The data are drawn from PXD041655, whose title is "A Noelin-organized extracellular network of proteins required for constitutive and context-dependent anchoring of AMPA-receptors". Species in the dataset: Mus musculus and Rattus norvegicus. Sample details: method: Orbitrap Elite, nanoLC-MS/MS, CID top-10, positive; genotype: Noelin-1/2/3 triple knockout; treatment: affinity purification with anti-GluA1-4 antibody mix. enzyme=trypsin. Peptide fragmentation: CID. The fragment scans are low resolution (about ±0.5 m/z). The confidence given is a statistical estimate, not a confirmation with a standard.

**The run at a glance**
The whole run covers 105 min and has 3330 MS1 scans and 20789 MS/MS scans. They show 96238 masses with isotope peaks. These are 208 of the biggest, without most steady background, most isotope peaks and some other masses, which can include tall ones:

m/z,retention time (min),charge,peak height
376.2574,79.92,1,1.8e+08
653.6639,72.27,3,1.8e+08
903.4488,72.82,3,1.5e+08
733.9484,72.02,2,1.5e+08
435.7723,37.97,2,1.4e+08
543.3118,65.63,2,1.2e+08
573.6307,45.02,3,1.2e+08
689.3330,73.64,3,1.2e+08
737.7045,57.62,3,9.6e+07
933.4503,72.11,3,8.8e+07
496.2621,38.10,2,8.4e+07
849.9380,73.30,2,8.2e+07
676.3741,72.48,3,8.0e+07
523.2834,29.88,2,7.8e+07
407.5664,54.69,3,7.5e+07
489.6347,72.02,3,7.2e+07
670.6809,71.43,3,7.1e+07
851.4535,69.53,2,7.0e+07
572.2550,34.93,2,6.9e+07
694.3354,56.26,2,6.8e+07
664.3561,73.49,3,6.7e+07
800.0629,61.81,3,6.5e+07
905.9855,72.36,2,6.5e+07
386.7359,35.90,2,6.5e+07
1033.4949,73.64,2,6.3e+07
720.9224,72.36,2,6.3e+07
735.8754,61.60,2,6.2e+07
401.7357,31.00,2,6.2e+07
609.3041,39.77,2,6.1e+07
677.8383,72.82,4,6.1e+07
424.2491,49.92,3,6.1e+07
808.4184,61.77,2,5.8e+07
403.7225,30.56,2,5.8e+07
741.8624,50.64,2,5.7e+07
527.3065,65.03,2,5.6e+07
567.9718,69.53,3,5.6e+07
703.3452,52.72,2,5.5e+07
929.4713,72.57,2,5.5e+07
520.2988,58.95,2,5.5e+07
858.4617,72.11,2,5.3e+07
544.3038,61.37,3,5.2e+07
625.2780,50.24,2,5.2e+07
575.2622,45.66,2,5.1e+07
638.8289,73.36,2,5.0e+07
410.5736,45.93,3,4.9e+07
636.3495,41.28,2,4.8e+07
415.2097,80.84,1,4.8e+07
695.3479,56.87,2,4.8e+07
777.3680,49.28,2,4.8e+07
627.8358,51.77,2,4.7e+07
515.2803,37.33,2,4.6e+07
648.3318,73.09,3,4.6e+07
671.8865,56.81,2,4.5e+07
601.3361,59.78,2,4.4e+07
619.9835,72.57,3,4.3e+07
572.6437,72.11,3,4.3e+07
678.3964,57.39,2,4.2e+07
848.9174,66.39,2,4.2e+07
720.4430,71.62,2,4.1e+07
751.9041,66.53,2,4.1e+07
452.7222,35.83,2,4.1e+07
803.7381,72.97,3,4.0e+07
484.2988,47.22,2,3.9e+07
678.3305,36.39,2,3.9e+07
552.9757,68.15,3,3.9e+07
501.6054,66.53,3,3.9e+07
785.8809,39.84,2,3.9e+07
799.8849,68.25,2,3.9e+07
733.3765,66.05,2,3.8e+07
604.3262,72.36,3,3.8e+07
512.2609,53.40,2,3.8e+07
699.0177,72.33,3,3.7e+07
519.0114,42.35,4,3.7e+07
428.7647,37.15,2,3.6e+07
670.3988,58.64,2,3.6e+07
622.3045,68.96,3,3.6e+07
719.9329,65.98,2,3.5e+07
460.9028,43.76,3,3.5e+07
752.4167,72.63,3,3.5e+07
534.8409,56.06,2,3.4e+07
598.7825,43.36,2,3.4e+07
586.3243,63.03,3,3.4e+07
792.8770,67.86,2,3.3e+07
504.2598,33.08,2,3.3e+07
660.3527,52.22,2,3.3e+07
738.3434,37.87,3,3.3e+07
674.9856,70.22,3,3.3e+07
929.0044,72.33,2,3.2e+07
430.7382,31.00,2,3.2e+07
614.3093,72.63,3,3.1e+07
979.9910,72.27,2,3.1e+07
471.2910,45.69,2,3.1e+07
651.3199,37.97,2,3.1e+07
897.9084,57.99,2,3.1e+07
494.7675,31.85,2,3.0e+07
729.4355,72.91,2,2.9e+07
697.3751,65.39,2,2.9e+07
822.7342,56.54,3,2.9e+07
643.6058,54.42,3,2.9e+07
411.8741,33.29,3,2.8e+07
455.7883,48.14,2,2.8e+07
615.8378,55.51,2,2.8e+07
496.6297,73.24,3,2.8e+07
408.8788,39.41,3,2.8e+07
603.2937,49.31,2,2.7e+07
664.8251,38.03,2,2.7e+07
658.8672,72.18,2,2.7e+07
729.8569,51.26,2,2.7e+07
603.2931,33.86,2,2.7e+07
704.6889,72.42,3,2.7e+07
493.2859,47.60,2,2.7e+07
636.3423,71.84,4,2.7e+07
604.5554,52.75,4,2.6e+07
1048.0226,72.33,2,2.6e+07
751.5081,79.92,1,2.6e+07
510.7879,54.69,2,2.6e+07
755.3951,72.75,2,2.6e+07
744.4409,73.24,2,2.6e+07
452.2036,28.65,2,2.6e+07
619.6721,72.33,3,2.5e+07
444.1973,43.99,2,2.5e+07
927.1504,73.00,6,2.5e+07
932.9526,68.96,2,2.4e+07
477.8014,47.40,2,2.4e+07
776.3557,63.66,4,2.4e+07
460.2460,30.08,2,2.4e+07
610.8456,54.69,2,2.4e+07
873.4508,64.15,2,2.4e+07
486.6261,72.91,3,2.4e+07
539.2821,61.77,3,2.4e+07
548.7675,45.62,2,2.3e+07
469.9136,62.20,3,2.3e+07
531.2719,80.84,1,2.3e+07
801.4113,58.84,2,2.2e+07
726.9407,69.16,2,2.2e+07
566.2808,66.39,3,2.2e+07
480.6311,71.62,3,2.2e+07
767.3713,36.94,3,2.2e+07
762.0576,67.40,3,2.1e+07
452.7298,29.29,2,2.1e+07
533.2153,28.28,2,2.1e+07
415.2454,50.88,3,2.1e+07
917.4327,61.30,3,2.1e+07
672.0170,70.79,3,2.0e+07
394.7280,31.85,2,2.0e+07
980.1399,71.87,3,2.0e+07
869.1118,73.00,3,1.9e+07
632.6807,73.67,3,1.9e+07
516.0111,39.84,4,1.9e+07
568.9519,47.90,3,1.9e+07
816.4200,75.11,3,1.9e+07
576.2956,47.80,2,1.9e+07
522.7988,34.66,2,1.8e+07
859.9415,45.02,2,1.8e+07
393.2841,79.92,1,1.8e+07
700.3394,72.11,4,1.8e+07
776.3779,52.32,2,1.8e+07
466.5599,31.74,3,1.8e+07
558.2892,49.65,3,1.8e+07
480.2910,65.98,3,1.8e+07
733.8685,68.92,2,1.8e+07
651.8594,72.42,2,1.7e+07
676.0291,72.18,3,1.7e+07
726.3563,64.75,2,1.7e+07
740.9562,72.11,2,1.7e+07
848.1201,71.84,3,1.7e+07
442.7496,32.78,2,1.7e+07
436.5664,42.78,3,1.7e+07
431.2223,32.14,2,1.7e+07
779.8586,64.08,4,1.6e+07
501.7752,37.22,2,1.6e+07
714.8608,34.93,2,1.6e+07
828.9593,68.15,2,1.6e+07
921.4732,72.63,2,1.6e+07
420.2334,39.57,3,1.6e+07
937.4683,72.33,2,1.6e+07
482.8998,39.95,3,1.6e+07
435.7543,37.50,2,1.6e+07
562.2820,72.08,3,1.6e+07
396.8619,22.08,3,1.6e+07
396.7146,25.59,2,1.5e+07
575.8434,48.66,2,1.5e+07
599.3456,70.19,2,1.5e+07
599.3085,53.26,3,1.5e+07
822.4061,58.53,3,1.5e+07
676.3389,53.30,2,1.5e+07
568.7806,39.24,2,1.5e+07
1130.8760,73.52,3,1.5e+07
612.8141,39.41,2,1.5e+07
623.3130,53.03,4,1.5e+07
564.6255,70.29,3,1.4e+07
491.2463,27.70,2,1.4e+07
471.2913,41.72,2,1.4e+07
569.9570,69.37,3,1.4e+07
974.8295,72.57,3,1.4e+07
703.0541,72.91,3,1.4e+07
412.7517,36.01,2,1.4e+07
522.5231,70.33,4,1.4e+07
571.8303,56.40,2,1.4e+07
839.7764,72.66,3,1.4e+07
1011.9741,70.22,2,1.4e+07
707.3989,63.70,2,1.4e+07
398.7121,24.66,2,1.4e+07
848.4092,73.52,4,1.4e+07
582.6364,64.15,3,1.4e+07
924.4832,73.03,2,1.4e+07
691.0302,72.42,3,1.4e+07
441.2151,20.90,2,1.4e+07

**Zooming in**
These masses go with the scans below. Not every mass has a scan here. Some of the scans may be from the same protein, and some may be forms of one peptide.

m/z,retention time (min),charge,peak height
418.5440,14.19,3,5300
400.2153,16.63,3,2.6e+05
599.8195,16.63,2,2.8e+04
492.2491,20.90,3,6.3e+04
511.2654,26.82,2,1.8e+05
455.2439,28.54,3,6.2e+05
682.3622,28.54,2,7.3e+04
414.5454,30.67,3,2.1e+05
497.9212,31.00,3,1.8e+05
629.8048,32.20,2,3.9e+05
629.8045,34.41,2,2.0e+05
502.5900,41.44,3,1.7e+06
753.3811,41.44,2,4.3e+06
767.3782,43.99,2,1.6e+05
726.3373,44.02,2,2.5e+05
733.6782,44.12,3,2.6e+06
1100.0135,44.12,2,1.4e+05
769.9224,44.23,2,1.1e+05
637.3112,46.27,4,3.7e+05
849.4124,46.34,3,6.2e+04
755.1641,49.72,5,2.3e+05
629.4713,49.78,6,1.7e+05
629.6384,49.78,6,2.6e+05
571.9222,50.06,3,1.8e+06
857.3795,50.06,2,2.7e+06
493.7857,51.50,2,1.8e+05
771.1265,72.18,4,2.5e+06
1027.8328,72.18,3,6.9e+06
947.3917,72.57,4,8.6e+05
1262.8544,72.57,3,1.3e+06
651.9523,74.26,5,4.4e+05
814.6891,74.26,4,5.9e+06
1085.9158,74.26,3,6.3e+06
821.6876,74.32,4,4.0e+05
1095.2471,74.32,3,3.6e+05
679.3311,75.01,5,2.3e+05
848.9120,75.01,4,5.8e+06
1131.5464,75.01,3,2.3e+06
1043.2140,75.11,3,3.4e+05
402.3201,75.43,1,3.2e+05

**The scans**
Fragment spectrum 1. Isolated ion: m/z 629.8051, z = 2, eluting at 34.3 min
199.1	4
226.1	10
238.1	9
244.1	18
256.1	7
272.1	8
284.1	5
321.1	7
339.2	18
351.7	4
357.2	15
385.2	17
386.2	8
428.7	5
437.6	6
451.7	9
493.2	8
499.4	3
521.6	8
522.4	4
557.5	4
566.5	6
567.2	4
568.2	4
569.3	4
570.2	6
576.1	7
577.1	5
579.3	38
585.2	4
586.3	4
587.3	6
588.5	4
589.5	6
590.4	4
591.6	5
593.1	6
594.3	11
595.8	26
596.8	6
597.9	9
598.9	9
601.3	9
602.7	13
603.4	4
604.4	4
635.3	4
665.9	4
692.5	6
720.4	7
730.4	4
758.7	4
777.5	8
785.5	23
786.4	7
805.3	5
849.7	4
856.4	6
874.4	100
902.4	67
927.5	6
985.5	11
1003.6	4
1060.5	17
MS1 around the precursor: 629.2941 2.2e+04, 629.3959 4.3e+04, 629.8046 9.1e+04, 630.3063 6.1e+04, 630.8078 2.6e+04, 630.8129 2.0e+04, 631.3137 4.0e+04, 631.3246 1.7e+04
Annotated peaks:
- y2, 272.1
- y7, 805.3
- y8, 902.4
- y8 2+, 451.7
- y9, 1003.6
- y10, 1060.5
- y11 2+, 579.3
- b2, 199.1
- b3, 256.1
- b4, 357.2
- y6-H2O, 730.4
- y9-H2O, 985.5
- b3-H2O, 238.1
- b4-H2O, 339.2
- b7-H2O, 594.3
Candidates:
#1 TPGTPGTPS[Formyl]YPR - 40%
#2 TPGTPGT[Formyl]PSYPR - 35%
#3 TPGT[Formyl]PGTPSYPR - 10%
#4 something unlisted - 15%
The site of the modification is ambiguous.

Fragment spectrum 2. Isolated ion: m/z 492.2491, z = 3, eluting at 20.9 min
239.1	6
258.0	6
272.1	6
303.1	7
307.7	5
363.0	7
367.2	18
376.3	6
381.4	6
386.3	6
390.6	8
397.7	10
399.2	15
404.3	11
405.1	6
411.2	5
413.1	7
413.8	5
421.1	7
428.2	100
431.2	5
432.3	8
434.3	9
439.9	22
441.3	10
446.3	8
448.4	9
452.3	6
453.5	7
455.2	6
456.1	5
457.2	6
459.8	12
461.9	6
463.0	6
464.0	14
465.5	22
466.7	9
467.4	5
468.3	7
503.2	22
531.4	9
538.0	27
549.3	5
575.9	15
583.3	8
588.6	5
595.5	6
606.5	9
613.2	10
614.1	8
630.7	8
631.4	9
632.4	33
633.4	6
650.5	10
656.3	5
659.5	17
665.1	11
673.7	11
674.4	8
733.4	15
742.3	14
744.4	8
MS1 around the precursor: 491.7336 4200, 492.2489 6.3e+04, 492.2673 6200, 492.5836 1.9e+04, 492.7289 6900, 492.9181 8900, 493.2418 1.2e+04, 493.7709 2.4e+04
Annotated peaks:
- y3, 404.3
- y4, 503.2
- y5, 632.4
- y6, 733.4
- y6 2+, 367.2
- y11 2+, 630.7
- y12 2+, 659.5
- b3, 272.1
- b7, 742.3
- b12 2+, 665.1
- y5 13C, 633.4
Candidates:
#1 [Formyl]-EGGKVNETEVKEK - 85%
#2 something unlisted - 15%

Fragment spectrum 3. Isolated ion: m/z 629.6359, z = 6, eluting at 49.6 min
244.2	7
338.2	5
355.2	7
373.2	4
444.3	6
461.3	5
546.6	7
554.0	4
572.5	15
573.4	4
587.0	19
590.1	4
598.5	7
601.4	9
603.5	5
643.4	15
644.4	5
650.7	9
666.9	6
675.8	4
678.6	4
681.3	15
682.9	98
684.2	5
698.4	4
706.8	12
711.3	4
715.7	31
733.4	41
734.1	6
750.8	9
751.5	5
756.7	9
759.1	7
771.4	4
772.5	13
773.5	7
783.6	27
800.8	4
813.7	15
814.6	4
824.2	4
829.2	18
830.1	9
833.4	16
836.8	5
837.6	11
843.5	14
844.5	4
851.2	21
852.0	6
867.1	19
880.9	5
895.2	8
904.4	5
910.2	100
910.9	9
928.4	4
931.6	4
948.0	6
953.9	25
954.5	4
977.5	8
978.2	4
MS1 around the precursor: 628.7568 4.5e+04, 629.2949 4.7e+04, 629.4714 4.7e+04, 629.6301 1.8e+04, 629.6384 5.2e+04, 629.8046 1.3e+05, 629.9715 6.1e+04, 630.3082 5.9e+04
Annotated peaks:
- y2, 244.2
- y3, 373.2
- y4, 444.3
- y5, 572.5
- y6, 643.4
- y7, 772.5
- y8, 843.5
- b8, 813.7
- b23 3+, 910.2
- b24 3+, 953.9
- y5 13C, 573.4
- y7 13C, 773.5
- b8 13C, 814.6
- y8 13C, 844.5
Candidates:
#1 FAAPAQ[Deamidated]PEEERRPRPHDEELEIEMAAEAQAEPK - 75%
#2 something unlisted - 25%

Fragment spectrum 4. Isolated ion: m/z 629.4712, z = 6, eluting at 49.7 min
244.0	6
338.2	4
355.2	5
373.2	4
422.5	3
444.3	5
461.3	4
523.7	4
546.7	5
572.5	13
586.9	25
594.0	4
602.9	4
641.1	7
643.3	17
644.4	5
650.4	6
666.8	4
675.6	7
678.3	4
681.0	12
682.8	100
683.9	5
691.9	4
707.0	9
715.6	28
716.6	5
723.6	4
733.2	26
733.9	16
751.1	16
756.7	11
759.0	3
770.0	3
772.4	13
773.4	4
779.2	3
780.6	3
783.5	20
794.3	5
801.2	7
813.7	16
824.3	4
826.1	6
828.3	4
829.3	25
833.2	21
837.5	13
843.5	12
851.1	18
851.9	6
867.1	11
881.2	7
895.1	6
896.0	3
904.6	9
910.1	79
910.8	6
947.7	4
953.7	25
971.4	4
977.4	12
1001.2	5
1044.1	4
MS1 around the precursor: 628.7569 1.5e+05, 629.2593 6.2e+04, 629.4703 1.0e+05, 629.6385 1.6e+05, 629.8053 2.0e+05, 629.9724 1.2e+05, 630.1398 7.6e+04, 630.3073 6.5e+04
Annotated peaks:
- y3, 373.2
- y4, 444.3
- y5, 572.5
- y6, 643.3
- y7, 772.4
- y8, 843.5
- y18 3+, 681.0
- b21 3+, 829.3
- b23 3+, 910.1
- b24 3+, 953.7
- b25 3+, 977.4
- y3-H2O, 355.2
- b12-H2O 2+, 682.8
- b15 2+ or b22 3+, 867.1
- y7 13C, 773.4
Candidates:
#1 FAAPAQPEEERRPRPHDEELEIEMAAEAQAEPK - 90%

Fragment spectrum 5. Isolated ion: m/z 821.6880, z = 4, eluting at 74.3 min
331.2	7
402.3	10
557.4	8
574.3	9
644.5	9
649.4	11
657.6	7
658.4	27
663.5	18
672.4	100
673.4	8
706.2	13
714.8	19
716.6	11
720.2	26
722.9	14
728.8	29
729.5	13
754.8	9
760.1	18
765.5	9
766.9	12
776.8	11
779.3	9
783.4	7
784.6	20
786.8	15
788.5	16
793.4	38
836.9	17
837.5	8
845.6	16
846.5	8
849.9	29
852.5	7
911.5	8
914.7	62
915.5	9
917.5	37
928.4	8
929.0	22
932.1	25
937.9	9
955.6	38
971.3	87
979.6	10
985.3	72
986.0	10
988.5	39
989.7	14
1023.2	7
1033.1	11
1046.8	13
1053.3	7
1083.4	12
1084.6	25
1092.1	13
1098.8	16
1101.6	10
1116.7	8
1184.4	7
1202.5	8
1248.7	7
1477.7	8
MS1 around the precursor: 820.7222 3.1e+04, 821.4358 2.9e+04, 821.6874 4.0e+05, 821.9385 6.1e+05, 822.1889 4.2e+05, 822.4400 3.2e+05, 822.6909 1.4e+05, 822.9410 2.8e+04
Annotated peaks:
- y3, 331.2
- y4, 402.3
- y6, 574.3
- y8, 788.5
- y9, 917.5
- y10, 988.5
- y11, 1101.6
- y17 2+, 849.9
- y18 2+, 914.7
- y19 2+, 971.3
- b11, 1116.7
- b13 2+, 672.4
- b14 2+, 728.8
- b15 2+, 793.4
- b16 2+, 836.9
- b21 2+, 1092.1
- b23 2+, 1184.4
- b24 2+, 1248.7
- b29 2+, 1477.7
- y6-NH3, 557.4
- b10-H2O or b29 3+, 985.3
- y21 2+ or y11-NH3, 1084.6
- y10 13C, 989.7
Candidates:
#1 RLSNVSSSGS[Formyl]INLLESPQLATLAEDVTAALAK - 10%
#2 RLSNVSS[Formyl]SGSINLLESPQLATLAEDVTAALAK - 5%
#3 RLSNVSSS[Formyl]GSINLLESPQLATLAEDVTAALAK - 5%
#4 RLS[Formyl]NVSSSGSINLLESPQLATLAEDVTAALAK - 5%
#5 something unlisted - 75%
The site of the modification is ambiguous.

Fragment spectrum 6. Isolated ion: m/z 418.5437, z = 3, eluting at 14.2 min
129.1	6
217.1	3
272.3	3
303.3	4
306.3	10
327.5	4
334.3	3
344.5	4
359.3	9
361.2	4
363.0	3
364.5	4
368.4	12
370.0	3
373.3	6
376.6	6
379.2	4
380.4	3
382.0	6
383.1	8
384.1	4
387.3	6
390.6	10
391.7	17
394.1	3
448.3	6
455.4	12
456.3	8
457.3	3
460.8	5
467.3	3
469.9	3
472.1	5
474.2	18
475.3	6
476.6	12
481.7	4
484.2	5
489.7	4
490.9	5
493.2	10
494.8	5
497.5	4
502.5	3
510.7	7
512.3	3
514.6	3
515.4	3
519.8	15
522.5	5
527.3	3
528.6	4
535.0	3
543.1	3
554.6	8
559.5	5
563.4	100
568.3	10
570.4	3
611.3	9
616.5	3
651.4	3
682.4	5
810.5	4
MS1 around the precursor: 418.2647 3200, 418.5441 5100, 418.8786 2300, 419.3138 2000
Annotated peaks:
- y3, 359.3
- y4, 474.2
- y5, 611.3
- y5 2+, 306.3
- y6, 682.4
- y7, 810.5
- y8 2+, 455.4
- y9 2+, 519.8
- y10 2+, 563.4
- b7 2+, 390.6
- y4 13C, 475.3
Candidates:
#1 KSEVQAHS[Formyl]PSR - 50%
#2 KSEVQAHSPS[Formyl]R - 40%
The site of the modification is ambiguous.

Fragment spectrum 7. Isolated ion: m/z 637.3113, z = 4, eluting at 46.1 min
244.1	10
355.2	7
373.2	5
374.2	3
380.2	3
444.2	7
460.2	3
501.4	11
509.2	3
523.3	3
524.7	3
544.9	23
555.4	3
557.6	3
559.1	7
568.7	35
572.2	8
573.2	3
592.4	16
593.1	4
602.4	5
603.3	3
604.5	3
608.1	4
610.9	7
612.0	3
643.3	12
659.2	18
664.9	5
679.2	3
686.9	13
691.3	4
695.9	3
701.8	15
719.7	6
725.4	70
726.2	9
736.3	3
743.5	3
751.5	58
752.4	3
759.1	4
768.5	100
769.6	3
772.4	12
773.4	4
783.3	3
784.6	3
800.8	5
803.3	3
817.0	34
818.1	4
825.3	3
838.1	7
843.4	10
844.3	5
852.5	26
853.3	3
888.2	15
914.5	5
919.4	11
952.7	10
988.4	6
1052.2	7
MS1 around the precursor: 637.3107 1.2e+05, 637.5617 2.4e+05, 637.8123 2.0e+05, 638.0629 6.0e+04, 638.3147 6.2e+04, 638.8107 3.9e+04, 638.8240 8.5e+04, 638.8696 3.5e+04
Compared with scan 4, this peptide measures about 1225.57 Da lighter. Recurring here: that scan's y3, y4, y5, y6, y7 and y8. Moved by the same mass, divided by the ion's charge: that scan's b23 3+ to 501.4 (b12 3+ here), b24 3+ to 544.9 (b13 3+ here), b25 3+ to 568.7 (b14 3+ here).
Annotated peaks:
- y2, 244.1
- y3, 373.2
- y4, 444.2
- y5, 572.2
- y6, 643.3
- y7, 772.4
- y8, 843.4
- y9, 914.5
- b8 2+, 509.2
- b11 2+, 686.9
- b12 2+, 751.5
- b12 3+, 501.4
- b13 2+, 817.0
- b13 3+, 544.9
- b14 2+, 852.5
- b14 3+, 568.7
- b15 2+, 888.2
- b15 3+, 592.4
- b16 2+, 952.7
- b17 3+, 659.2
- b18 3+, 701.8
- b19 3+, 725.4
- b20 3+, 768.5
- y3-H2O, 355.2
- y5 13C, 573.2
- y7 13C, 773.4
- y8 13C, 844.3
Candidates:
#1 RPRPHDEELEIEMAAEAQAEPK - 99%

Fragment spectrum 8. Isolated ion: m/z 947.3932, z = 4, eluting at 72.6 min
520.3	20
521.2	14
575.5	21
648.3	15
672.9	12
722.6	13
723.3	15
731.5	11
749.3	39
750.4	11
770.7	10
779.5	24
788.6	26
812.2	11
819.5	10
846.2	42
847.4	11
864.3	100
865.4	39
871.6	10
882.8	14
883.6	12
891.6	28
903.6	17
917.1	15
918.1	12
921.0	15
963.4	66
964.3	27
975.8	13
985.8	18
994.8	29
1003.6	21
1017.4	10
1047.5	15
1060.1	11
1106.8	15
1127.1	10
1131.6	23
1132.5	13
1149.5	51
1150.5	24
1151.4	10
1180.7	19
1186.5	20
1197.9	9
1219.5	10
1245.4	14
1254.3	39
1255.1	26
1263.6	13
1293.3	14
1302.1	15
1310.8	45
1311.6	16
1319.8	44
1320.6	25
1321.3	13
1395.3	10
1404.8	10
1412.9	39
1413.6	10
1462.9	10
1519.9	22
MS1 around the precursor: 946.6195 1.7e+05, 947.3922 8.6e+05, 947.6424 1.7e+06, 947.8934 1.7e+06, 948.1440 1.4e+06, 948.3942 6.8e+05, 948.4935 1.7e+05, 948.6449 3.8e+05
Annotated peaks:
- y4, 520.3
- y5, 648.3
- y6, 749.3
- y7, 864.3
- y8, 963.4
- y9, 1149.5
- y9 2+, 575.5
- y15 2+, 891.6
- y19 2+, 1106.8
- y30 3+, 1186.5
- b13 2+, 788.6
- b14 2+, 846.2
- b15 2+, 903.6
- b17 2+, 1003.6
- b21 2+, 1219.5
- b23 2+, 1319.8
- b24 2+, 1412.9
- b26 2+, 1519.9
- b23-H2O 2+, 1310.8
- b18-H2O 2+ or y27 3+, 1060.1
- y6 13C, 750.4
- y7 13C, 865.4
- y8 13C, 964.3
- y9 13C, 1150.5
Candidates:
#1 TETYDDYKDETTIDDSIMDADSLWVDTQDDDR - 99%

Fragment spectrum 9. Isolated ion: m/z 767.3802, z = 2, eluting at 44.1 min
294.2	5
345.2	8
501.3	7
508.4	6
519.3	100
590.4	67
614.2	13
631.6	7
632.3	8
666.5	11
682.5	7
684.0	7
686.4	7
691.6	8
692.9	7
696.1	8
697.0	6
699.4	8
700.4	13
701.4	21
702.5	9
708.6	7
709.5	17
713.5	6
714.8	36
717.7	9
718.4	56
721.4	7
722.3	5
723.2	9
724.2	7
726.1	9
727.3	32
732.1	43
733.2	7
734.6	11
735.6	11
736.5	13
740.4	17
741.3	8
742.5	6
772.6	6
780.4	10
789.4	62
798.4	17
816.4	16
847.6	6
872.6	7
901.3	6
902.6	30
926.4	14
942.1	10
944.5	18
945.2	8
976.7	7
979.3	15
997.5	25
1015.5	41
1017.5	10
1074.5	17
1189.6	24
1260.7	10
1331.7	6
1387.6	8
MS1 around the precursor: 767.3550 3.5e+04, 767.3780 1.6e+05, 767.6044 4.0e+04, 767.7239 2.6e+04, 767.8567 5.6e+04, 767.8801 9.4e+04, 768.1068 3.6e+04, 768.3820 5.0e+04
Annotated peaks:
- y2, 294.2
- y5, 519.3
- y6, 590.4
- y7, 718.4
- y8, 789.4
- y9, 902.6
- y10, 1017.5
- y11, 1074.5
- y12, 1189.6
- y13, 1260.7
- y14, 1331.7
- y14 2+, 666.5
- b4, 345.2
- b7, 632.3
- b9, 816.4
- b10, 944.5
- b11, 1015.5
- b15, 1387.6
- y5-H2O, 501.3
- y7-H2O, 700.4
- y7-NH3, 701.4
- y8-NH3, 772.6
- b7-H2O, 614.2
- b8-H2O, 727.3
- b9-H2O, 798.4
- b10-H2O, 926.4
- b11-H2O, 997.5
- y7-NH3 13C, 702.5
Candidates:
#1 TTAAS[Formyl]GDLAQAPGAFK - 90%

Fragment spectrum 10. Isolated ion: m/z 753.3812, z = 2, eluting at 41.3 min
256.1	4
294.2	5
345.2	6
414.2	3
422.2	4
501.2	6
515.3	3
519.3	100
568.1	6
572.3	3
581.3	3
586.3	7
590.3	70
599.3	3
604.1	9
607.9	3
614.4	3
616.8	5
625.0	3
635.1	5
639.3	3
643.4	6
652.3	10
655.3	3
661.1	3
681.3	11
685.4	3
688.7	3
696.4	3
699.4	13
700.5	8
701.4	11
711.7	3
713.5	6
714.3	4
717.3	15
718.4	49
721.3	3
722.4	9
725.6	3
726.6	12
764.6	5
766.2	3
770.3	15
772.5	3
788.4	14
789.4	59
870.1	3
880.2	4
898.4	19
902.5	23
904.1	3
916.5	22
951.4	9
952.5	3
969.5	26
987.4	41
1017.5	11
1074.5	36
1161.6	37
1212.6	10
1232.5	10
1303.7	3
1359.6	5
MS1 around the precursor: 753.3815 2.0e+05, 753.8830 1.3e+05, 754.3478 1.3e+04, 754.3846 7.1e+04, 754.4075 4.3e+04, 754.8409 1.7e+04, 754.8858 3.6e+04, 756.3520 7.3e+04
Against scan 9, the neutral mass is about 28.00 Da lighter. Recurring here: that scan's y2, y5, y6, y7, y8, y9, y10 and y11. Moved by the same mass: scan 9's b7 to 604.1, b9 to 788.4, b10 to 916.5, b11 to 987.4, b15 to 1359.6.
Annotated peaks:
- y2, 294.2
- y4, 422.2
- y5, 519.3
- y6, 590.3
- y7, 718.4
- y8, 789.4
- y9, 902.5
- y10, 1017.5
- y11, 1074.5
- y12, 1161.6
- y12 2+, 581.3
- y13, 1232.5
- y13 2+, 616.8
- y14, 1303.7
- y14 2+, 652.3
- b4, 345.2
- b7, 604.1
- b8, 717.3
- b9, 788.4
- b10, 916.5
- b11, 987.4
- b14, 1212.6
- b15, 1359.6
- y5-H2O, 501.2
- y7-NH3, 701.4
- y8-NH3, 772.5
- b3-H2O, 256.1
- b5-H2O, 414.2
- b7-H2O, 586.3
- b8-H2O, 699.4
- b9-H2O, 770.3
- b10-H2O, 898.4
- b11-H2O, 969.5
Candidates:
#1 TTAASGDLAQAPGAFK - 99%

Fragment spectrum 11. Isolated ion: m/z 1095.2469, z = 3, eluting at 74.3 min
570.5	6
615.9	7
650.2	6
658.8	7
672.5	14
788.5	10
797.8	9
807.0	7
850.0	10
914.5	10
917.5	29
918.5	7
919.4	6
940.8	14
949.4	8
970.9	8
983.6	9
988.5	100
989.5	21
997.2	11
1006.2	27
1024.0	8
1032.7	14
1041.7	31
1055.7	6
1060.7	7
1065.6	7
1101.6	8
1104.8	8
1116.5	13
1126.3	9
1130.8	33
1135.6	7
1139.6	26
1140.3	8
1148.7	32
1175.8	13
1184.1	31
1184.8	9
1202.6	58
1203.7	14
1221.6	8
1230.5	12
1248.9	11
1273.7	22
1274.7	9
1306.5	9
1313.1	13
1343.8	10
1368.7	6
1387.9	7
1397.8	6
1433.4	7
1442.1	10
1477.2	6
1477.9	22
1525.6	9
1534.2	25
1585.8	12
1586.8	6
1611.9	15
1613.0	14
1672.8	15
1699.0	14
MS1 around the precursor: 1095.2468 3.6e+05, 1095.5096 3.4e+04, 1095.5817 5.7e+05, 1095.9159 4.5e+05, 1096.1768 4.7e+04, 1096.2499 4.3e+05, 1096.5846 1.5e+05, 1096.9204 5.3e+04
Annotated peaks:
- y8, 788.5
- y9, 917.5
- y10, 988.5
- y11, 1101.6
- y12, 1202.6
- y13, 1273.7
- y16, 1611.9
- y17, 1699.0
- y17 2+, 850.0
- y18 2+, 914.5
- y19 2+, 970.9
- b5, 570.5
- b11, 1116.5
- b12, 1230.5
- b12 2+, 615.9
- b13, 1343.8
- b13 2+, 672.5
- b15, 1585.8
- b16, 1672.8
- b18 2+, 949.4
- b19 2+, 1006.2
- b20 2+, 1041.7
- b22 2+, 1148.7
- b23 2+, 1184.1
- b24 2+, 1248.9
- b25 2+, 1306.5
- b28 2+, 1442.1
- b29 2+, 1477.2
- b30 2+, 1534.2
- y14-H2O, 1368.7
- b19-H2O 2+, 997.2
- b20-H2O 2+, 1032.7
- b22-H2O 2+, 1139.6
- y9 13C, 918.5
- y10 13C, 989.5
- y12 13C, 1203.7
- y13 13C, 1274.7
- b15 13C, 1586.8
- y16 13C, 1613.0
Candidates:
#1 RLSNVSSSGS[Formyl]INLLESPQLATLAEDVTAALAK - 20%
#2 RLSNVSSS[Formyl]GSINLLESPQLATLAEDVTAALAK - 20%
#3 RLSNVS[Formyl]SSGSINLLESPQLATLAEDVTAALAK - 20%
#4 RLSNVSS[Formyl]SGSINLLESPQLATLAEDVTAALAK - 20%
#5 something unlisted - 20%
The site of the modification is ambiguous.

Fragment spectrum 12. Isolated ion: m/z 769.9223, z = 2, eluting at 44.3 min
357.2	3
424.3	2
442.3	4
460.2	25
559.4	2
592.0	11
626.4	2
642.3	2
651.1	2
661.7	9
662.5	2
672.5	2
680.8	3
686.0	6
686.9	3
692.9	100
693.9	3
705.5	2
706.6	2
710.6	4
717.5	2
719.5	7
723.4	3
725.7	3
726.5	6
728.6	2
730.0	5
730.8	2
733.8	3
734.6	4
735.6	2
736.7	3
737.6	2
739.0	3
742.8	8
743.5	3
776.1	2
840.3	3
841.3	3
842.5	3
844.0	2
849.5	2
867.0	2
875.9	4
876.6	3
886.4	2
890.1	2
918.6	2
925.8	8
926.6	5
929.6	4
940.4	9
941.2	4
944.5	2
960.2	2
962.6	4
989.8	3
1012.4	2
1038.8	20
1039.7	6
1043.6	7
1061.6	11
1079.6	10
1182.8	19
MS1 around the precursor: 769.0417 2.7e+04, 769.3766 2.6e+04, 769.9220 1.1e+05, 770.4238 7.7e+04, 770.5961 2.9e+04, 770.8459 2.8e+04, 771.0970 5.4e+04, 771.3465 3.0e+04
Annotated peaks:
- y4, 460.2
- y5, 559.4
- y6, 672.5
- y8, 842.5
- y9, 929.6
- y11, 1182.8
- y11 2+, 592.0
- y14 2+, 719.5
- b4, 357.2
- b11, 1079.6
- y4-H2O, 442.3
- b10-H2O, 962.6
- b11-H2O, 1061.6
Candidates:
#1 TPGTPK[Formyl]SGILVPSEK - 70%
#2 TPGTPKS[Formyl]GILVPSEK - 15%
The site of the modification is ambiguous.

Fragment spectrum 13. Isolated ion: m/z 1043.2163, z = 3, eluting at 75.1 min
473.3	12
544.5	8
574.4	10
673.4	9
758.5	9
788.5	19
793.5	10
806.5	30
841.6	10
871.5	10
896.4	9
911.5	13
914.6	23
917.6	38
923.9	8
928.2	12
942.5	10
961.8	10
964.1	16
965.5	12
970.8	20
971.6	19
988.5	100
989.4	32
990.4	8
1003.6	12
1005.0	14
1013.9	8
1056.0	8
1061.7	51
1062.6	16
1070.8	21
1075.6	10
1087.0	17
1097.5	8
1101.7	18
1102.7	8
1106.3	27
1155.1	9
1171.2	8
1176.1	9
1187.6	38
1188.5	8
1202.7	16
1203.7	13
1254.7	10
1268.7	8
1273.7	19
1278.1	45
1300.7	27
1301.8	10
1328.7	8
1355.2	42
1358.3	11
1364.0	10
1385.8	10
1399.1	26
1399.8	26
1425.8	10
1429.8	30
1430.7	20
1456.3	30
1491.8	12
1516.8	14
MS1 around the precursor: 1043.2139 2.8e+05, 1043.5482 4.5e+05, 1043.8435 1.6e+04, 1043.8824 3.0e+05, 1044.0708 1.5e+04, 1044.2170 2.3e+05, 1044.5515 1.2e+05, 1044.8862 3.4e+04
Annotated peaks:
- y5, 473.3
- y6, 574.4
- y7, 673.4
- y8, 788.5
- y9, 917.6
- y10, 988.5
- y11, 1101.7
- y12, 1202.7
- y13, 1273.7
- y16 2+, 806.5
- y18 2+, 914.6
- b12, 1187.6
- b13, 1300.7
- b14, 1429.8
- b15, 1516.8
- b17 2+, 871.5
- b18 2+, 928.2
- b21 2+, 1070.8
- b22 2+, 1106.3
- b25 2+, 1278.1
- b27 2+, 1364.0
- b10-H2O, 942.5
- b20-H2O 2+, 1005.0
- b21-H2O 2+, 1061.7
- b25-H2O 2+, 1268.7
- y10 13C, 989.4
- y11 13C, 1102.7
- b12 13C, 1188.5
- y12 13C, 1203.7
- b13 13C, 1301.8
- b14 13C, 1430.7
Candidates:
#1 LS[Formyl]NVSSSGSINLLESPQLATLAEDVTAALAK - 5%
#2 LSNVS[Formyl]SSGSINLLESPQLATLAEDVTAALAK - 5%
#3 LSNVSS[Formyl]SGSINLLESPQLATLAEDVTAALAK - 5%
#4 LSNVSSS[Formyl]GSINLLESPQLATLAEDVTAALAK - 5%
#5 something unlisted - 80%
The site of the modification is ambiguous.

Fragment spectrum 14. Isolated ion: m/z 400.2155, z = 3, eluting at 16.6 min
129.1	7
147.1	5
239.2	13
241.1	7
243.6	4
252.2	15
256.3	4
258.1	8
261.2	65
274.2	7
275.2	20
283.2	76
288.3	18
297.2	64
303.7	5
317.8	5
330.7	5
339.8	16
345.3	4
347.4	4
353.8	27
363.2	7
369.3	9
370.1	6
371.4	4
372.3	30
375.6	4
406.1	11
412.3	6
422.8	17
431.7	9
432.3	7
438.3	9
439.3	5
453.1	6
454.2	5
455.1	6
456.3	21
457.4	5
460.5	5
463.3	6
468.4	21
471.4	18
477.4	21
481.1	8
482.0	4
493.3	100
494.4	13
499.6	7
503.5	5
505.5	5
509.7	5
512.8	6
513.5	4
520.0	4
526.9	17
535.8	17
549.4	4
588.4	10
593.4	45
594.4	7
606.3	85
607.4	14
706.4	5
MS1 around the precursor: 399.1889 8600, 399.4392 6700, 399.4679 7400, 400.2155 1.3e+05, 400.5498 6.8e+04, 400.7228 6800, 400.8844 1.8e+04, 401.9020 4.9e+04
Annotated peaks:
- y1, 147.1
- y3, 406.1
- y4, 493.3
- y5, 606.3
- y5 2+, 303.7
- y6 2+, 372.3
- y7 2+, 422.8
- y8 2+, 471.4
- y9 2+, 549.4
- b2, 258.1
- b4, 456.3
- b5, 593.4
- b5 2+, 297.2
- b6, 706.4
- b6 2+, 353.8
- b8 2+, 477.4
- b9 2+, 526.9
- y5-H2O, 588.4
- b2-NH3, 241.1
- b4-H2O, 438.3
- b5-H2O 2+, 288.3
- b8-H2O 2+, 468.4
- b4 13C, 457.4
- y4 13C, 494.4
- b5 13C, 594.4
- y5 13C, 607.4
Candidates:
#1 TRPTHLSC[Carbamidomethyl]VK - 99%

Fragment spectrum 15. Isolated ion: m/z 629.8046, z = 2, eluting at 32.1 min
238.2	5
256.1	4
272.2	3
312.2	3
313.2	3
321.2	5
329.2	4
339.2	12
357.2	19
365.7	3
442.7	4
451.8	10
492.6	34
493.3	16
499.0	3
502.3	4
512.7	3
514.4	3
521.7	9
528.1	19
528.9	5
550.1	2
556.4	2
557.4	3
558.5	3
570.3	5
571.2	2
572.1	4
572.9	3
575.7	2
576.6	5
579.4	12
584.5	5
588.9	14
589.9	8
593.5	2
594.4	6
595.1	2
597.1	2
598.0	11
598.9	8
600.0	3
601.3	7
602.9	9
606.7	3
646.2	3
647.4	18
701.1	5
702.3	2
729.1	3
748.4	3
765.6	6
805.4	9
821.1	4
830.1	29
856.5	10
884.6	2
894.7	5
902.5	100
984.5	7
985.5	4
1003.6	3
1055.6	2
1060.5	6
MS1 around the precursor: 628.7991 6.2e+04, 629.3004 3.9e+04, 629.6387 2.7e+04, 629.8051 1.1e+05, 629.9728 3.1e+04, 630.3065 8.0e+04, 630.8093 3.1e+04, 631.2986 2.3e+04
Annotated peaks:
- y2, 272.2
- y5, 647.4
- y6, 748.4
- y7, 805.4
- y8, 902.5
- y8 2+, 451.8
- y9, 1003.6
- y9 2+, 502.3
- y10, 1060.5
- y11 2+, 579.4
- b3, 256.1
- b4, 357.2
- b3-H2O, 238.2
- b4-H2O, 339.2
- b6-H2O, 493.3
- b7-H2O, 594.4
- a4, 329.2
Candidates:
#1 TPGTPGTPS[Formyl]YPR - 85%
#2 something unlisted - 15%

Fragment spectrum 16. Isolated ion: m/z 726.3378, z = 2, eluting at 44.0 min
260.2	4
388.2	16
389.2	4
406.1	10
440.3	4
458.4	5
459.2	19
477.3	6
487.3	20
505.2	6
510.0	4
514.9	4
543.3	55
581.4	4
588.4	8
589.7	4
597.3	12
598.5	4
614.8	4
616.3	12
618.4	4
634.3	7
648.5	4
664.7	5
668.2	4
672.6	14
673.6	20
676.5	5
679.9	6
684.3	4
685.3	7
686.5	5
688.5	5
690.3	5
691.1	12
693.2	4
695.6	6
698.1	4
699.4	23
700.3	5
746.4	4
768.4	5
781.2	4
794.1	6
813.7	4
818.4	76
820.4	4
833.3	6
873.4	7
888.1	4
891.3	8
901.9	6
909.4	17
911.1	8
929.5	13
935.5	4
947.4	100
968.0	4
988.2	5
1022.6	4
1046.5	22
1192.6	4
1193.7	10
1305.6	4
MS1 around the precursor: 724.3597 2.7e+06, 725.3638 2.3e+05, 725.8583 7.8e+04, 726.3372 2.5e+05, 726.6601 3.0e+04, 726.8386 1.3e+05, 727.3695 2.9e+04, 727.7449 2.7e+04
Annotated peaks:
- y2, 260.2
- y5, 543.3
- y7, 818.4
- y8, 947.4
- y9, 1046.5
- y10, 1193.7
- y10 2+, 597.3
- b3, 406.1
- b4, 505.2
- b5, 634.3
- b7, 909.4
- b10, 1192.6
- y6-H2O, 699.4
- y8-H2O, 929.5
- b3-H2O, 388.2
- b4-H2O, 487.3
- b5-H2O, 616.3
- b7-H2O, 891.3
- a4, 477.3
Candidates:
#1 EEFVETC[Propionamide]PGELK - 75%
#2 something unlisted - 25%

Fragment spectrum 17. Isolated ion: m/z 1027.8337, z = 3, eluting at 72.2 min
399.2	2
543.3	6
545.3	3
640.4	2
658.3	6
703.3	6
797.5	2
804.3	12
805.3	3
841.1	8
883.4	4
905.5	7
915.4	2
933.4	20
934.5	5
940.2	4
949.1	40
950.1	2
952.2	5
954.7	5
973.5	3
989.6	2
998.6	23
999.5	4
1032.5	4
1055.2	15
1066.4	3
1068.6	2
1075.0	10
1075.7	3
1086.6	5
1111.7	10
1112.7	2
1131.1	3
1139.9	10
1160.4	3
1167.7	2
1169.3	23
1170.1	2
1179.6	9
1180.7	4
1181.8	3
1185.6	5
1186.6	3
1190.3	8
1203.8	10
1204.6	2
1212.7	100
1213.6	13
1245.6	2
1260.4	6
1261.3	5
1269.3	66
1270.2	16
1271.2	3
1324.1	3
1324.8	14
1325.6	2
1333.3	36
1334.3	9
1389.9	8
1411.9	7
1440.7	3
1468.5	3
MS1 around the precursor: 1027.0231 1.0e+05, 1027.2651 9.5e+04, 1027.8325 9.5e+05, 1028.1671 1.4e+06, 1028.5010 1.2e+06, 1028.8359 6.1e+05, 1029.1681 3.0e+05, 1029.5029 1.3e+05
Annotated peaks:
- y5, 543.3
- y6, 703.3
- y7, 804.3
- y8, 933.4
- y9, 1032.5
- y10, 1179.6
- y13 2+, 797.5
- y14 2+, 841.1
- y15 2+, 905.5
- y16 2+, 949.1
- y17 2+, 998.6
- y18 2+, 1055.2
- y19 2+, 1111.7
- y20 2+, 1169.3
- y21 2+, 1212.7
- y22 2+, 1269.3
- y23 2+, 1333.3
- y24 2+, 1389.9
- b5, 545.3
- b6, 658.3
- b9, 973.5
- b10, 1086.6
- b11, 1185.6
- b17 2+, 952.2
- b19 2+, 1075.0
- b20 2+, 1139.9
- b21 2+, 1190.3
- b25 2+, 1411.9
- y8-H2O, 915.4
- y21-H2O 2+, 1203.8
- b10-H2O, 1068.6
- b11-H2O, 1167.7
- y7 13C, 805.3
- y8 13C, 934.5
- y10 13C, 1180.7
- b11 13C, 1186.6
Candidates:
#1 SDTLQISDLLVSESREEFVETC[Carbamidomethyl]PGELK - 99%

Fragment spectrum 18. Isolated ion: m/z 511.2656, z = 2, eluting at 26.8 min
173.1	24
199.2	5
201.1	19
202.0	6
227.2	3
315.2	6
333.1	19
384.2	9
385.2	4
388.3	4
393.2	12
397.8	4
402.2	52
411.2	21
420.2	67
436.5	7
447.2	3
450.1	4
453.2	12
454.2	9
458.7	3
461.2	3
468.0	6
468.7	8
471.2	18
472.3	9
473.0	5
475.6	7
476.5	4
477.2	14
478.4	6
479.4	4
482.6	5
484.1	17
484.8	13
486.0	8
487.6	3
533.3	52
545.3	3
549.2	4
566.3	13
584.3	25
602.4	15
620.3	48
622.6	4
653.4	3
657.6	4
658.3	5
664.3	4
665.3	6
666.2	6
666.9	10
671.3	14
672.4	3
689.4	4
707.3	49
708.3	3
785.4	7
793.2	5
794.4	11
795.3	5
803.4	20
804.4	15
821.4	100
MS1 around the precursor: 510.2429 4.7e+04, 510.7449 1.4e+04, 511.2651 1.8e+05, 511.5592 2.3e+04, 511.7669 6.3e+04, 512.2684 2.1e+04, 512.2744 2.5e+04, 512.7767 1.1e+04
Annotated peaks:
- y3, 333.1
- y4, 420.2
- y5, 533.3
- y6, 620.3
- y7, 707.3
- y8, 821.4
- y8 2+, 411.2
- b2, 201.1
- b4, 402.2
- y8-H2O, 803.4
- b4-H2O, 384.2
- b5-H2O, 471.2
- b6-H2O, 584.3
- b7-H2O, 671.3
- a2, 173.1
- a5, 461.2
- b6 or y6-H2O, 602.4
- y7 13C, 708.3
Candidates:
#1 SLNSSISSAR - 99%

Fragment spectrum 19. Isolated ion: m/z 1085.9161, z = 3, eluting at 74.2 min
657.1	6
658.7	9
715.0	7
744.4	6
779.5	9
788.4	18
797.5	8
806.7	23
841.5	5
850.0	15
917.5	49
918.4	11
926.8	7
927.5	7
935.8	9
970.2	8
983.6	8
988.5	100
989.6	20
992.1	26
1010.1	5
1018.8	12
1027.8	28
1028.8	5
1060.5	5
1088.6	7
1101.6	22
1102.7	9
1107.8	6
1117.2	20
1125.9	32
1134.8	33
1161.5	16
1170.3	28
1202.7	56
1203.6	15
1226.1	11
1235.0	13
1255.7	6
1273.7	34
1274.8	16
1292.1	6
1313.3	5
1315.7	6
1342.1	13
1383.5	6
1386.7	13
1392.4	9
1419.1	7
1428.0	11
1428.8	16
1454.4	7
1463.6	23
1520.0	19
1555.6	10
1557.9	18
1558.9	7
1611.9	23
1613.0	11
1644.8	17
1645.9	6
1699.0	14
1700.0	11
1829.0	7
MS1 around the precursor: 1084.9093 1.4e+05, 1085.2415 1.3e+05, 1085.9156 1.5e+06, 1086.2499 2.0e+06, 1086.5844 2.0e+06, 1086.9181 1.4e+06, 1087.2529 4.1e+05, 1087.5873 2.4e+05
Annotated peaks:
- y8, 788.4
- y9, 917.5
- y10, 988.5
- y11, 1101.6
- y12, 1202.7
- y13, 1273.7
- y14, 1386.7
- y16, 1611.9
- y16 2+, 806.7
- y17, 1699.0
- y17 2+, 850.0
- b7, 744.4
- b11, 1088.6
- b13, 1315.7
- b13 2+, 658.7
- b14, 1428.8
- b14 2+, 715.0
- b15, 1557.9
- b15 2+, 779.5
- b16, 1644.8
- b18 2+, 935.8
- b19 2+, 992.1
- b22 2+, 1134.8
- b23 2+, 1170.3
- b24 2+, 1235.0
- b25 2+, 1292.1
- b26 2+, 1342.1
- b27 2+, 1392.4
- b28 2+, 1428.0
- b29 2+, 1463.6
- b30 2+, 1520.0
- b31 2+, 1555.6
- y13-H2O, 1255.7
- y16-H2O 2+, 797.5
- b22-H2O 2+, 1125.9
- b29-H2O 2+, 1454.4
- a11, 1060.5
- y20-H2O 2+ or b20-H2O 2+, 1018.8
- y20 2+ or b20 2+, 1027.8
- b24-NH3 2+ or b24-H2O 2+, 1226.1
- y9 13C, 918.4
- y10 13C, 989.6
- y11 13C, 1102.7
- y12 13C, 1203.6
- y13 13C, 1274.8
- b15 13C, 1558.9
- y16 13C, 1613.0
- b16 13C, 1645.9
- y17 13C, 1700.0
Candidates:
#1 RLSNVSSSGSINLLESPQLATLAEDVTAALAK - 99%

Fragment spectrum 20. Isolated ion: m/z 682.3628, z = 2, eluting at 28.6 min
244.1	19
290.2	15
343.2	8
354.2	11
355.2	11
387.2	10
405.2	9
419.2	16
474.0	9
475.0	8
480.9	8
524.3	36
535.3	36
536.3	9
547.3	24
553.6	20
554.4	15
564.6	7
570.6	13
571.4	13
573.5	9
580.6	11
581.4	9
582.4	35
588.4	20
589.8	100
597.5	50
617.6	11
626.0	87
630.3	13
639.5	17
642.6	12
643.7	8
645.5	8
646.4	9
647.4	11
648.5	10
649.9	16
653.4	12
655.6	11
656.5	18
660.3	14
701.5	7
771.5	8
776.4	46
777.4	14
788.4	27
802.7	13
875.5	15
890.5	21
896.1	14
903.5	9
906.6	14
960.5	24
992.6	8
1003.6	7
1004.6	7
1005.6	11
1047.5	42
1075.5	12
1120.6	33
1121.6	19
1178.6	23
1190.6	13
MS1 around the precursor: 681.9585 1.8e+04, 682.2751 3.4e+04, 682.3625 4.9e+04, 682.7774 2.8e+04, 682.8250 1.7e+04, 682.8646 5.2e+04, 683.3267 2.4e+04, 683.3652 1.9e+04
Annotated peaks:
- y2, 244.1
- y4, 535.3
- y6, 776.4
- y7, 890.5
- y8, 1005.6
- y10 2+, 597.5
- y11 2+, 626.0
- b6, 588.4
- b7, 701.5
- b9, 992.6
- b10, 1120.6
- y3-H2O, 354.2
- y5-H2O, 645.5
- y4 13C, 536.3
- y6 13C, 777.4
- b10 13C, 1121.6
Candidates:
#1 IGSTDNIKYQPK - 99%

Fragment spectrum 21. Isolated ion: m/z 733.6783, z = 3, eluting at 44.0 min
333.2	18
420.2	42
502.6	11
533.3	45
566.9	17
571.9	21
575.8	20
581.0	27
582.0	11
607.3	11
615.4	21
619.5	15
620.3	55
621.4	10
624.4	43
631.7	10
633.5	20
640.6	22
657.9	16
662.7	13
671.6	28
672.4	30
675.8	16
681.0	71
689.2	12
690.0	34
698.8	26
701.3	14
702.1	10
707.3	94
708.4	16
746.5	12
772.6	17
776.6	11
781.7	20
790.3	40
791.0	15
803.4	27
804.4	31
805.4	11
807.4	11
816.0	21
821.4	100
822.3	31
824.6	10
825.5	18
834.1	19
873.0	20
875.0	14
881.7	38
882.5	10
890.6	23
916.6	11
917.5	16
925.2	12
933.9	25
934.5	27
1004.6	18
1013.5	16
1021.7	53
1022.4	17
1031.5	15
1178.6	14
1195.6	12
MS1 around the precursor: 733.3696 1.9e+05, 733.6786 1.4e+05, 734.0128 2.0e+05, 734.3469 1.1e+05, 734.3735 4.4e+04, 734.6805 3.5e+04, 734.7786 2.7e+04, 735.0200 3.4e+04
Relative to scan 18, this peptide measures about 1177.50 Da heavier. Shared peaks include scan 18's y3, y4, y5, y6, y7 and y8.
Annotated peaks:
- y3, 333.2
- y4, 420.2
- y5, 533.3
- y6, 620.3
- y7, 707.3
- y8, 821.4
- y9, 934.5
- b7, 701.3
- b10, 1031.5
- b11, 1178.6
- b12 2+, 633.5
- b13 2+, 690.0
- b15 2+, 790.3
- b16 2+, 834.1
- b17 2+, 890.6
- b18 2+, 933.9
- y8-H2O, 803.4
- y9-NH3, 917.5
- b12-H2O 2+, 624.4
- b13-H2O 2+, 681.0
- y10 or y19 2+, 1021.7
- y6 13C, 621.4
- y7 13C, 708.4
- y8 13C, 822.3
Candidates:
#1 GVSGDREENSFSLNSSISSAR - 99%

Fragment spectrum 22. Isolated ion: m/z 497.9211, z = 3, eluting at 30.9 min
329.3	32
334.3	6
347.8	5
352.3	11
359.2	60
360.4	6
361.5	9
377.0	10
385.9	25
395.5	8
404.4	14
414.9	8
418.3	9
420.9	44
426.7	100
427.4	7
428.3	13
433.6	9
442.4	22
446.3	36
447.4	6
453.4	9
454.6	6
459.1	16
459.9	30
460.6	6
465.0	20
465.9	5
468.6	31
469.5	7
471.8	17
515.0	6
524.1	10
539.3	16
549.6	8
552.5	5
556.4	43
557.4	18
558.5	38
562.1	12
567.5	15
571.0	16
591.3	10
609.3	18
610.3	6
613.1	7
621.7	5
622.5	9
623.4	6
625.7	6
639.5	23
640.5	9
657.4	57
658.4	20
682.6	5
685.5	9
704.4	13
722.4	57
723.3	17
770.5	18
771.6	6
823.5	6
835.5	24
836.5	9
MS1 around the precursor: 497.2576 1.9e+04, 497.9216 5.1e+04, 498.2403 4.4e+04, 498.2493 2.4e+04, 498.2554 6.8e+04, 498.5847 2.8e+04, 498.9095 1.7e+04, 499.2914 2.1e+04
Annotated peaks:
- y3, 359.2
- y4, 446.3
- y6, 657.4
- y6 2+, 329.3
- y7, 770.5
- y7 2+, 385.9
- y8 2+, 442.4
- y11 2+, 571.0
- y12 2+, 639.5
- y12 3+, 426.7
- b6, 609.3
- b7, 722.4
- b8, 835.5
- b8 2+, 418.3
- b9 2+, 459.9
- b10 2+, 524.1
- b11 2+, 567.5
- y4-H2O, 428.3
- b3-H2O, 334.3
- b6-H2O, 591.3
- b7-H2O, 704.4
- b11-H2O 2+, 558.5
- y3 13C, 360.4
- y4 13C, 447.4
- b6 13C, 610.3
- y6 13C, 658.4
- b7 13C, 723.3
- y7 13C, 771.6
- b8 13C, 836.5
Candidates:
#1 VDHGAEIIT[Dehydrated]QSPSR - 50%
#2 VDHGAEIITQS[Dehydrated]PSR - 35%
#3 something unlisted - 15%
The site of the modification is ambiguous.

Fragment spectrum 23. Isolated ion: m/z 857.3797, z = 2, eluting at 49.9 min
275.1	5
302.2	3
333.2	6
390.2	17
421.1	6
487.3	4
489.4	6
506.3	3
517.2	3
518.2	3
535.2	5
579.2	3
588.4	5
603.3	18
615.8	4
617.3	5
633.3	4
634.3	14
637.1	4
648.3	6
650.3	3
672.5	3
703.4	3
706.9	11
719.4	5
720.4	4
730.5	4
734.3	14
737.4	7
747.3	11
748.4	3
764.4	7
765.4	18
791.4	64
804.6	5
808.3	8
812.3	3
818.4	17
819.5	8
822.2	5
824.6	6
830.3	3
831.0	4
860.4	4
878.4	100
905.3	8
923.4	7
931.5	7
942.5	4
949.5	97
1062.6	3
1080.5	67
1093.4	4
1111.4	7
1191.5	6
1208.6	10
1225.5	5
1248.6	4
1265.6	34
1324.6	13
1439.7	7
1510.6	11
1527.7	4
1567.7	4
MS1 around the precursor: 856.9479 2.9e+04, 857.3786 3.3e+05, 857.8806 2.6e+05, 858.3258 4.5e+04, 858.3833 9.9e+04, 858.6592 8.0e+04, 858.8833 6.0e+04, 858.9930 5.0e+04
Annotated peaks:
- y3, 275.1
- y4, 390.2
- y5, 489.4
- y6, 603.3
- y7, 734.3
- y8, 791.4
- y9, 878.4
- y10, 949.5
- y11, 1080.5
- y12, 1208.6
- y13, 1265.6
- y13 2+, 633.3
- y14 2+, 706.9
- y15, 1527.7
- y15 2+, 764.4
- b3, 302.2
- b5, 506.3
- b6, 634.3
- b7, 765.4
- b9, 923.4
- b11, 1111.4
- b12, 1225.5
- b13, 1324.6
- b14, 1439.7
- b15, 1510.6
- b16, 1567.7
- y9-H2O, 860.4
- y10-H2O, 931.5
- y11-H2O, 1062.6
- y12-NH3, 1191.5
- y13-NH3, 1248.6
- b6-NH3, 617.3
- b7-H2O, 747.3
- b8-H2O, 818.4
- b9-H2O, 905.3
- b11-H2O, 1093.4
- a4, 421.1
- a7, 737.4
- b8-H2O 13C, 819.5
Candidates:
#1 VSDFGQMASGMNVDAGK - 99%

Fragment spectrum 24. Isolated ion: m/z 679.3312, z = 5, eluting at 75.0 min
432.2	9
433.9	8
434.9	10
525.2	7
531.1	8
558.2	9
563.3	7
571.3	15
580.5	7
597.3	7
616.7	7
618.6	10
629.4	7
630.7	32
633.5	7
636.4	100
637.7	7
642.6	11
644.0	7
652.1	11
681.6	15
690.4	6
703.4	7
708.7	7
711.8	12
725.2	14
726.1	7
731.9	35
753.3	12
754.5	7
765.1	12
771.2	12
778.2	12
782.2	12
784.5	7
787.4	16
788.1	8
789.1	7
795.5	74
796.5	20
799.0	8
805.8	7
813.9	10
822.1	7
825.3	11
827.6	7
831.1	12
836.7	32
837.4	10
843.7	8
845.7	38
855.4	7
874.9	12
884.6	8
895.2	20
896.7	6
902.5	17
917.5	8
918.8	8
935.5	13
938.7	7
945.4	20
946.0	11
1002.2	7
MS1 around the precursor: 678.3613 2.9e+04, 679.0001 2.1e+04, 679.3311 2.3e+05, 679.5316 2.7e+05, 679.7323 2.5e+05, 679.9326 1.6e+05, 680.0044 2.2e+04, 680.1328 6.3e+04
Annotated peaks:
- y14 2+, 731.9
- y16 2+, 845.7
- y17 2+, 895.2
- y18 2+, 945.4
- y19 2+, 1002.2
- y24 3+, 874.9
- b6, 571.3
- b9, 884.6
- b8-H2O, 753.3
- y18 3+ or y12 2+, 630.7
- b8-H2O 13C, 754.5
Candidates:
#1 GVVESVVTIEDDFITVVQTTTDEGESGSHSVR - 90%

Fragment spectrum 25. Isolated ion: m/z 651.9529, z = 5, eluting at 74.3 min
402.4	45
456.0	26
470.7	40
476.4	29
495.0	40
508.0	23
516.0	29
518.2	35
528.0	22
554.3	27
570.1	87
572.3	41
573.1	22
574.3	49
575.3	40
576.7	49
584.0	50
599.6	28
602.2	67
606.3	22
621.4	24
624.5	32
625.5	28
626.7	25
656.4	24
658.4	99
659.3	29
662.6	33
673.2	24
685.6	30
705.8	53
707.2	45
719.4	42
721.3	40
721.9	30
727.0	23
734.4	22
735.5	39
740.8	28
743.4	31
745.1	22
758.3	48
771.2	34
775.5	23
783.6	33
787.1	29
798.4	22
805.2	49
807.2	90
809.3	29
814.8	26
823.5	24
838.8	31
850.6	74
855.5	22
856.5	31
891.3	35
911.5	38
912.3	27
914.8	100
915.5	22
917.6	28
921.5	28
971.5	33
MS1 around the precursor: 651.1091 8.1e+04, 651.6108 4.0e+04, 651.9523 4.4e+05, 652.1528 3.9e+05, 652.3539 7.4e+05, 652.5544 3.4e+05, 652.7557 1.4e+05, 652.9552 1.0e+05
Annotated peaks:
- y4, 402.4
- y6, 574.3
- y9, 917.6
- y18 2+, 914.8
- b13 2+, 658.4
- y7-NH3, 656.4
Candidates:
#1 RLSNVSSSGSINLLESPQLATLAEDVTAALAK - 90%

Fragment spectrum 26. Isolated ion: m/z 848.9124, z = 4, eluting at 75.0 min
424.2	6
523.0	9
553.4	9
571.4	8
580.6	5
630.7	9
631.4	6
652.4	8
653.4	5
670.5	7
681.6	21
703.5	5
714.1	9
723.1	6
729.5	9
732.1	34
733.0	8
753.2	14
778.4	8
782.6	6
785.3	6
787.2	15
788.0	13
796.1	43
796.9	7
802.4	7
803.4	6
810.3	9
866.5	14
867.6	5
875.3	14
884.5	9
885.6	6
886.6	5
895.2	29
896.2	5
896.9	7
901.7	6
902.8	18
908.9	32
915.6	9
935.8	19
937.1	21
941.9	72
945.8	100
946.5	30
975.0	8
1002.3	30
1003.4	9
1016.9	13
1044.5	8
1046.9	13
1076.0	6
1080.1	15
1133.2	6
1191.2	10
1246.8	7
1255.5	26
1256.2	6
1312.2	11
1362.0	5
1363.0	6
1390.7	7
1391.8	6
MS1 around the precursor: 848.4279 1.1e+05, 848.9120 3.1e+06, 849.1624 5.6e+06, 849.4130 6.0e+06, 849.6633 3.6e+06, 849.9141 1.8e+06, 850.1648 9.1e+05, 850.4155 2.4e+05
The same neutral mass as scan 24, in a different charge state and at about the same time. The peaks in common include that scan's b6, b9, y14 2+, y17 2+, y18 2+ and y19 2+.
Annotated peaks:
- y7, 729.5
- y9, 915.6
- y10, 1044.5
- y10 2+, 523.0
- y13 2+, 681.6
- y14 2+, 732.1
- y15 2+, 796.1
- y17 2+, 895.2
- y18 2+, 945.8
- y19 2+, 1002.3
- y21 2+, 1133.2
- y23 2+, 1255.5
- y25 3+, 908.9
- y26 3+, 941.9
- y29 3+, 1046.9
- b6, 571.4
- b7, 670.5
- b9, 884.5
- b13, 1390.7
- b19 2+, 1016.9
- b6-H2O, 553.4
- b7-H2O, 652.4
- b9-H2O, 866.5
- y18 3+ or y12 2+, 630.7
- b9-H2O 13C, 867.6
- b9 13C, 885.6
- b13 13C, 1391.8
Candidates:
#1 GVVESVVTIEDDFITVVQTTTDEGESGSHSVR - 99%

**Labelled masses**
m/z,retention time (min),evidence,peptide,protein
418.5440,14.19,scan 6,KSEVQAHS[Formyl]PSR (site uncertain),Map2
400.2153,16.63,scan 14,TRPTHLSC[Carbamidomethyl]VK,Map2
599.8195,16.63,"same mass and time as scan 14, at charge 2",TRPTHLSC[Carbamidomethyl]VK,Map2
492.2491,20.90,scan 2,[Formyl]-EGGKVNETEVKEK,Map2
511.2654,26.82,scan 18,SLNSSISSAR,Map2
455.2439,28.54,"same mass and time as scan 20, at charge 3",IGSTDNIKYQPK,Map2
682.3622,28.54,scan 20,IGSTDNIKYQPK,Map2
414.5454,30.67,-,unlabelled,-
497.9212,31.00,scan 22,VDHGAEIIT[Dehydrated]QSPSR (only a guess),"Map2, if the peptide is right"
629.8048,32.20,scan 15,TPGTPGTPS[Formyl]YPR,Map2
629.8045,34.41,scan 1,TPGTPGTPS[Formyl]YPR (site uncertain),Map2
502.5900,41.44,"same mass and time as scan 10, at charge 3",TTAASGDLAQAPGAFK,Map2
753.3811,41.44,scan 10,TTAASGDLAQAPGAFK,Map2
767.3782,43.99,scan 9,TTAAS[Formyl]GDLAQAPGAFK,Map2
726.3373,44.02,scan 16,EEFVETC[Propionamide]PGELK (uncertain),"Map2, if the peptide is right"
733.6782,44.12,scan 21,GVSGDREENSFSLNSSISSAR,Map2
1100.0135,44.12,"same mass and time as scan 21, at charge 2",GVSGDREENSFSLNSSISSAR,Map2
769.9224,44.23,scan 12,TPGTPK[Formyl]SGILVPSEK (site uncertain),Map2
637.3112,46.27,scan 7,RPRPHDEELEIEMAAEAQAEPK,Map2
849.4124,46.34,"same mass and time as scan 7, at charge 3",RPRPHDEELEIEMAAEAQAEPK,Map2
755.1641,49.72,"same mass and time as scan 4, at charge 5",FAAPAQPEEERRPRPHDEELEIEMAAEAQAEPK,Map2
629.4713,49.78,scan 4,FAAPAQPEEERRPRPHDEELEIEMAAEAQAEPK,Map2
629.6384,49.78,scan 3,FAAPAQ[Deamidated]PEEERRPRPHDEELEIEMAAEAQAEPK (uncertain),"Map2, if the peptide is right"
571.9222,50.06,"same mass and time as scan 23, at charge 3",VSDFGQMASGMNVDAGK,Map2
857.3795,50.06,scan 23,VSDFGQMASGMNVDAGK,Map2
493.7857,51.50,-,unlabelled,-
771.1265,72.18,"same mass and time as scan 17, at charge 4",SDTLQISDLLVSESREEFVETC[Carbamidomethyl]PGELK,Map2
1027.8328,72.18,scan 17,SDTLQISDLLVSESREEFVETC[Carbamidomethyl]PGELK,Map2
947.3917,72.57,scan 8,TETYDDYKDETTIDDSIMDADSLWVDTQDDDR,Map2
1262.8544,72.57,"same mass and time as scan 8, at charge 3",TETYDDYKDETTIDDSIMDADSLWVDTQDDDR,Map2
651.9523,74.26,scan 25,RLSNVSSSGSINLLESPQLATLAEDVTAALAK,Map2
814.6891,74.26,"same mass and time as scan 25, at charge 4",RLSNVSSSGSINLLESPQLATLAEDVTAALAK,Map2
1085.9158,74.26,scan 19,RLSNVSSSGSINLLESPQLATLAEDVTAALAK,Map2
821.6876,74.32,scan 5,RLSNVSSSGS[Formyl]INLLESPQLATLAEDVTAALAK (only a guess),"Map2, if the peptide is right"
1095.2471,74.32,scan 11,RLSNVSSSGS[Formyl]INLLESPQLATLAEDVTAALAK (only a guess),"Map2, if the peptide is right"
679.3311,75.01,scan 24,GVVESVVTIEDDFITVVQTTTDEGESGSHSVR,Map2
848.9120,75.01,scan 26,GVVESVVTIEDDFITVVQTTTDEGESGSHSVR,Map2
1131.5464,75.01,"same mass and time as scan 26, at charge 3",GVVESVVTIEDDFITVVQTTTDEGESGSHSVR,Map2
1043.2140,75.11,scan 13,LS[Formyl]NVSSSGSINLLESPQLATLAEDVTAALAK (only a guess),"Map2, if the peptide is right"
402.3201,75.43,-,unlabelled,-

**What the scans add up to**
- Scans 1, 2, 4, 6, 7, 8, 9, 10, 12, 14, 15, 17, 18, 19, 20, 21, 23, 24, 25 and 26: 16 peptides of Microtubule-associated protein 2 (Map2, P20357). These scans cover residues 1056-1072, 1107-1119, 1258-1349, 1371-1402, 1478-1488, 1499-1508, 1511-1526, 1558-1578, 1617-1643, 1678-1689 and 1794-1825 of its 1828 residues. Scans 3, 5, 11, 13, 16 and 22 may belong here too.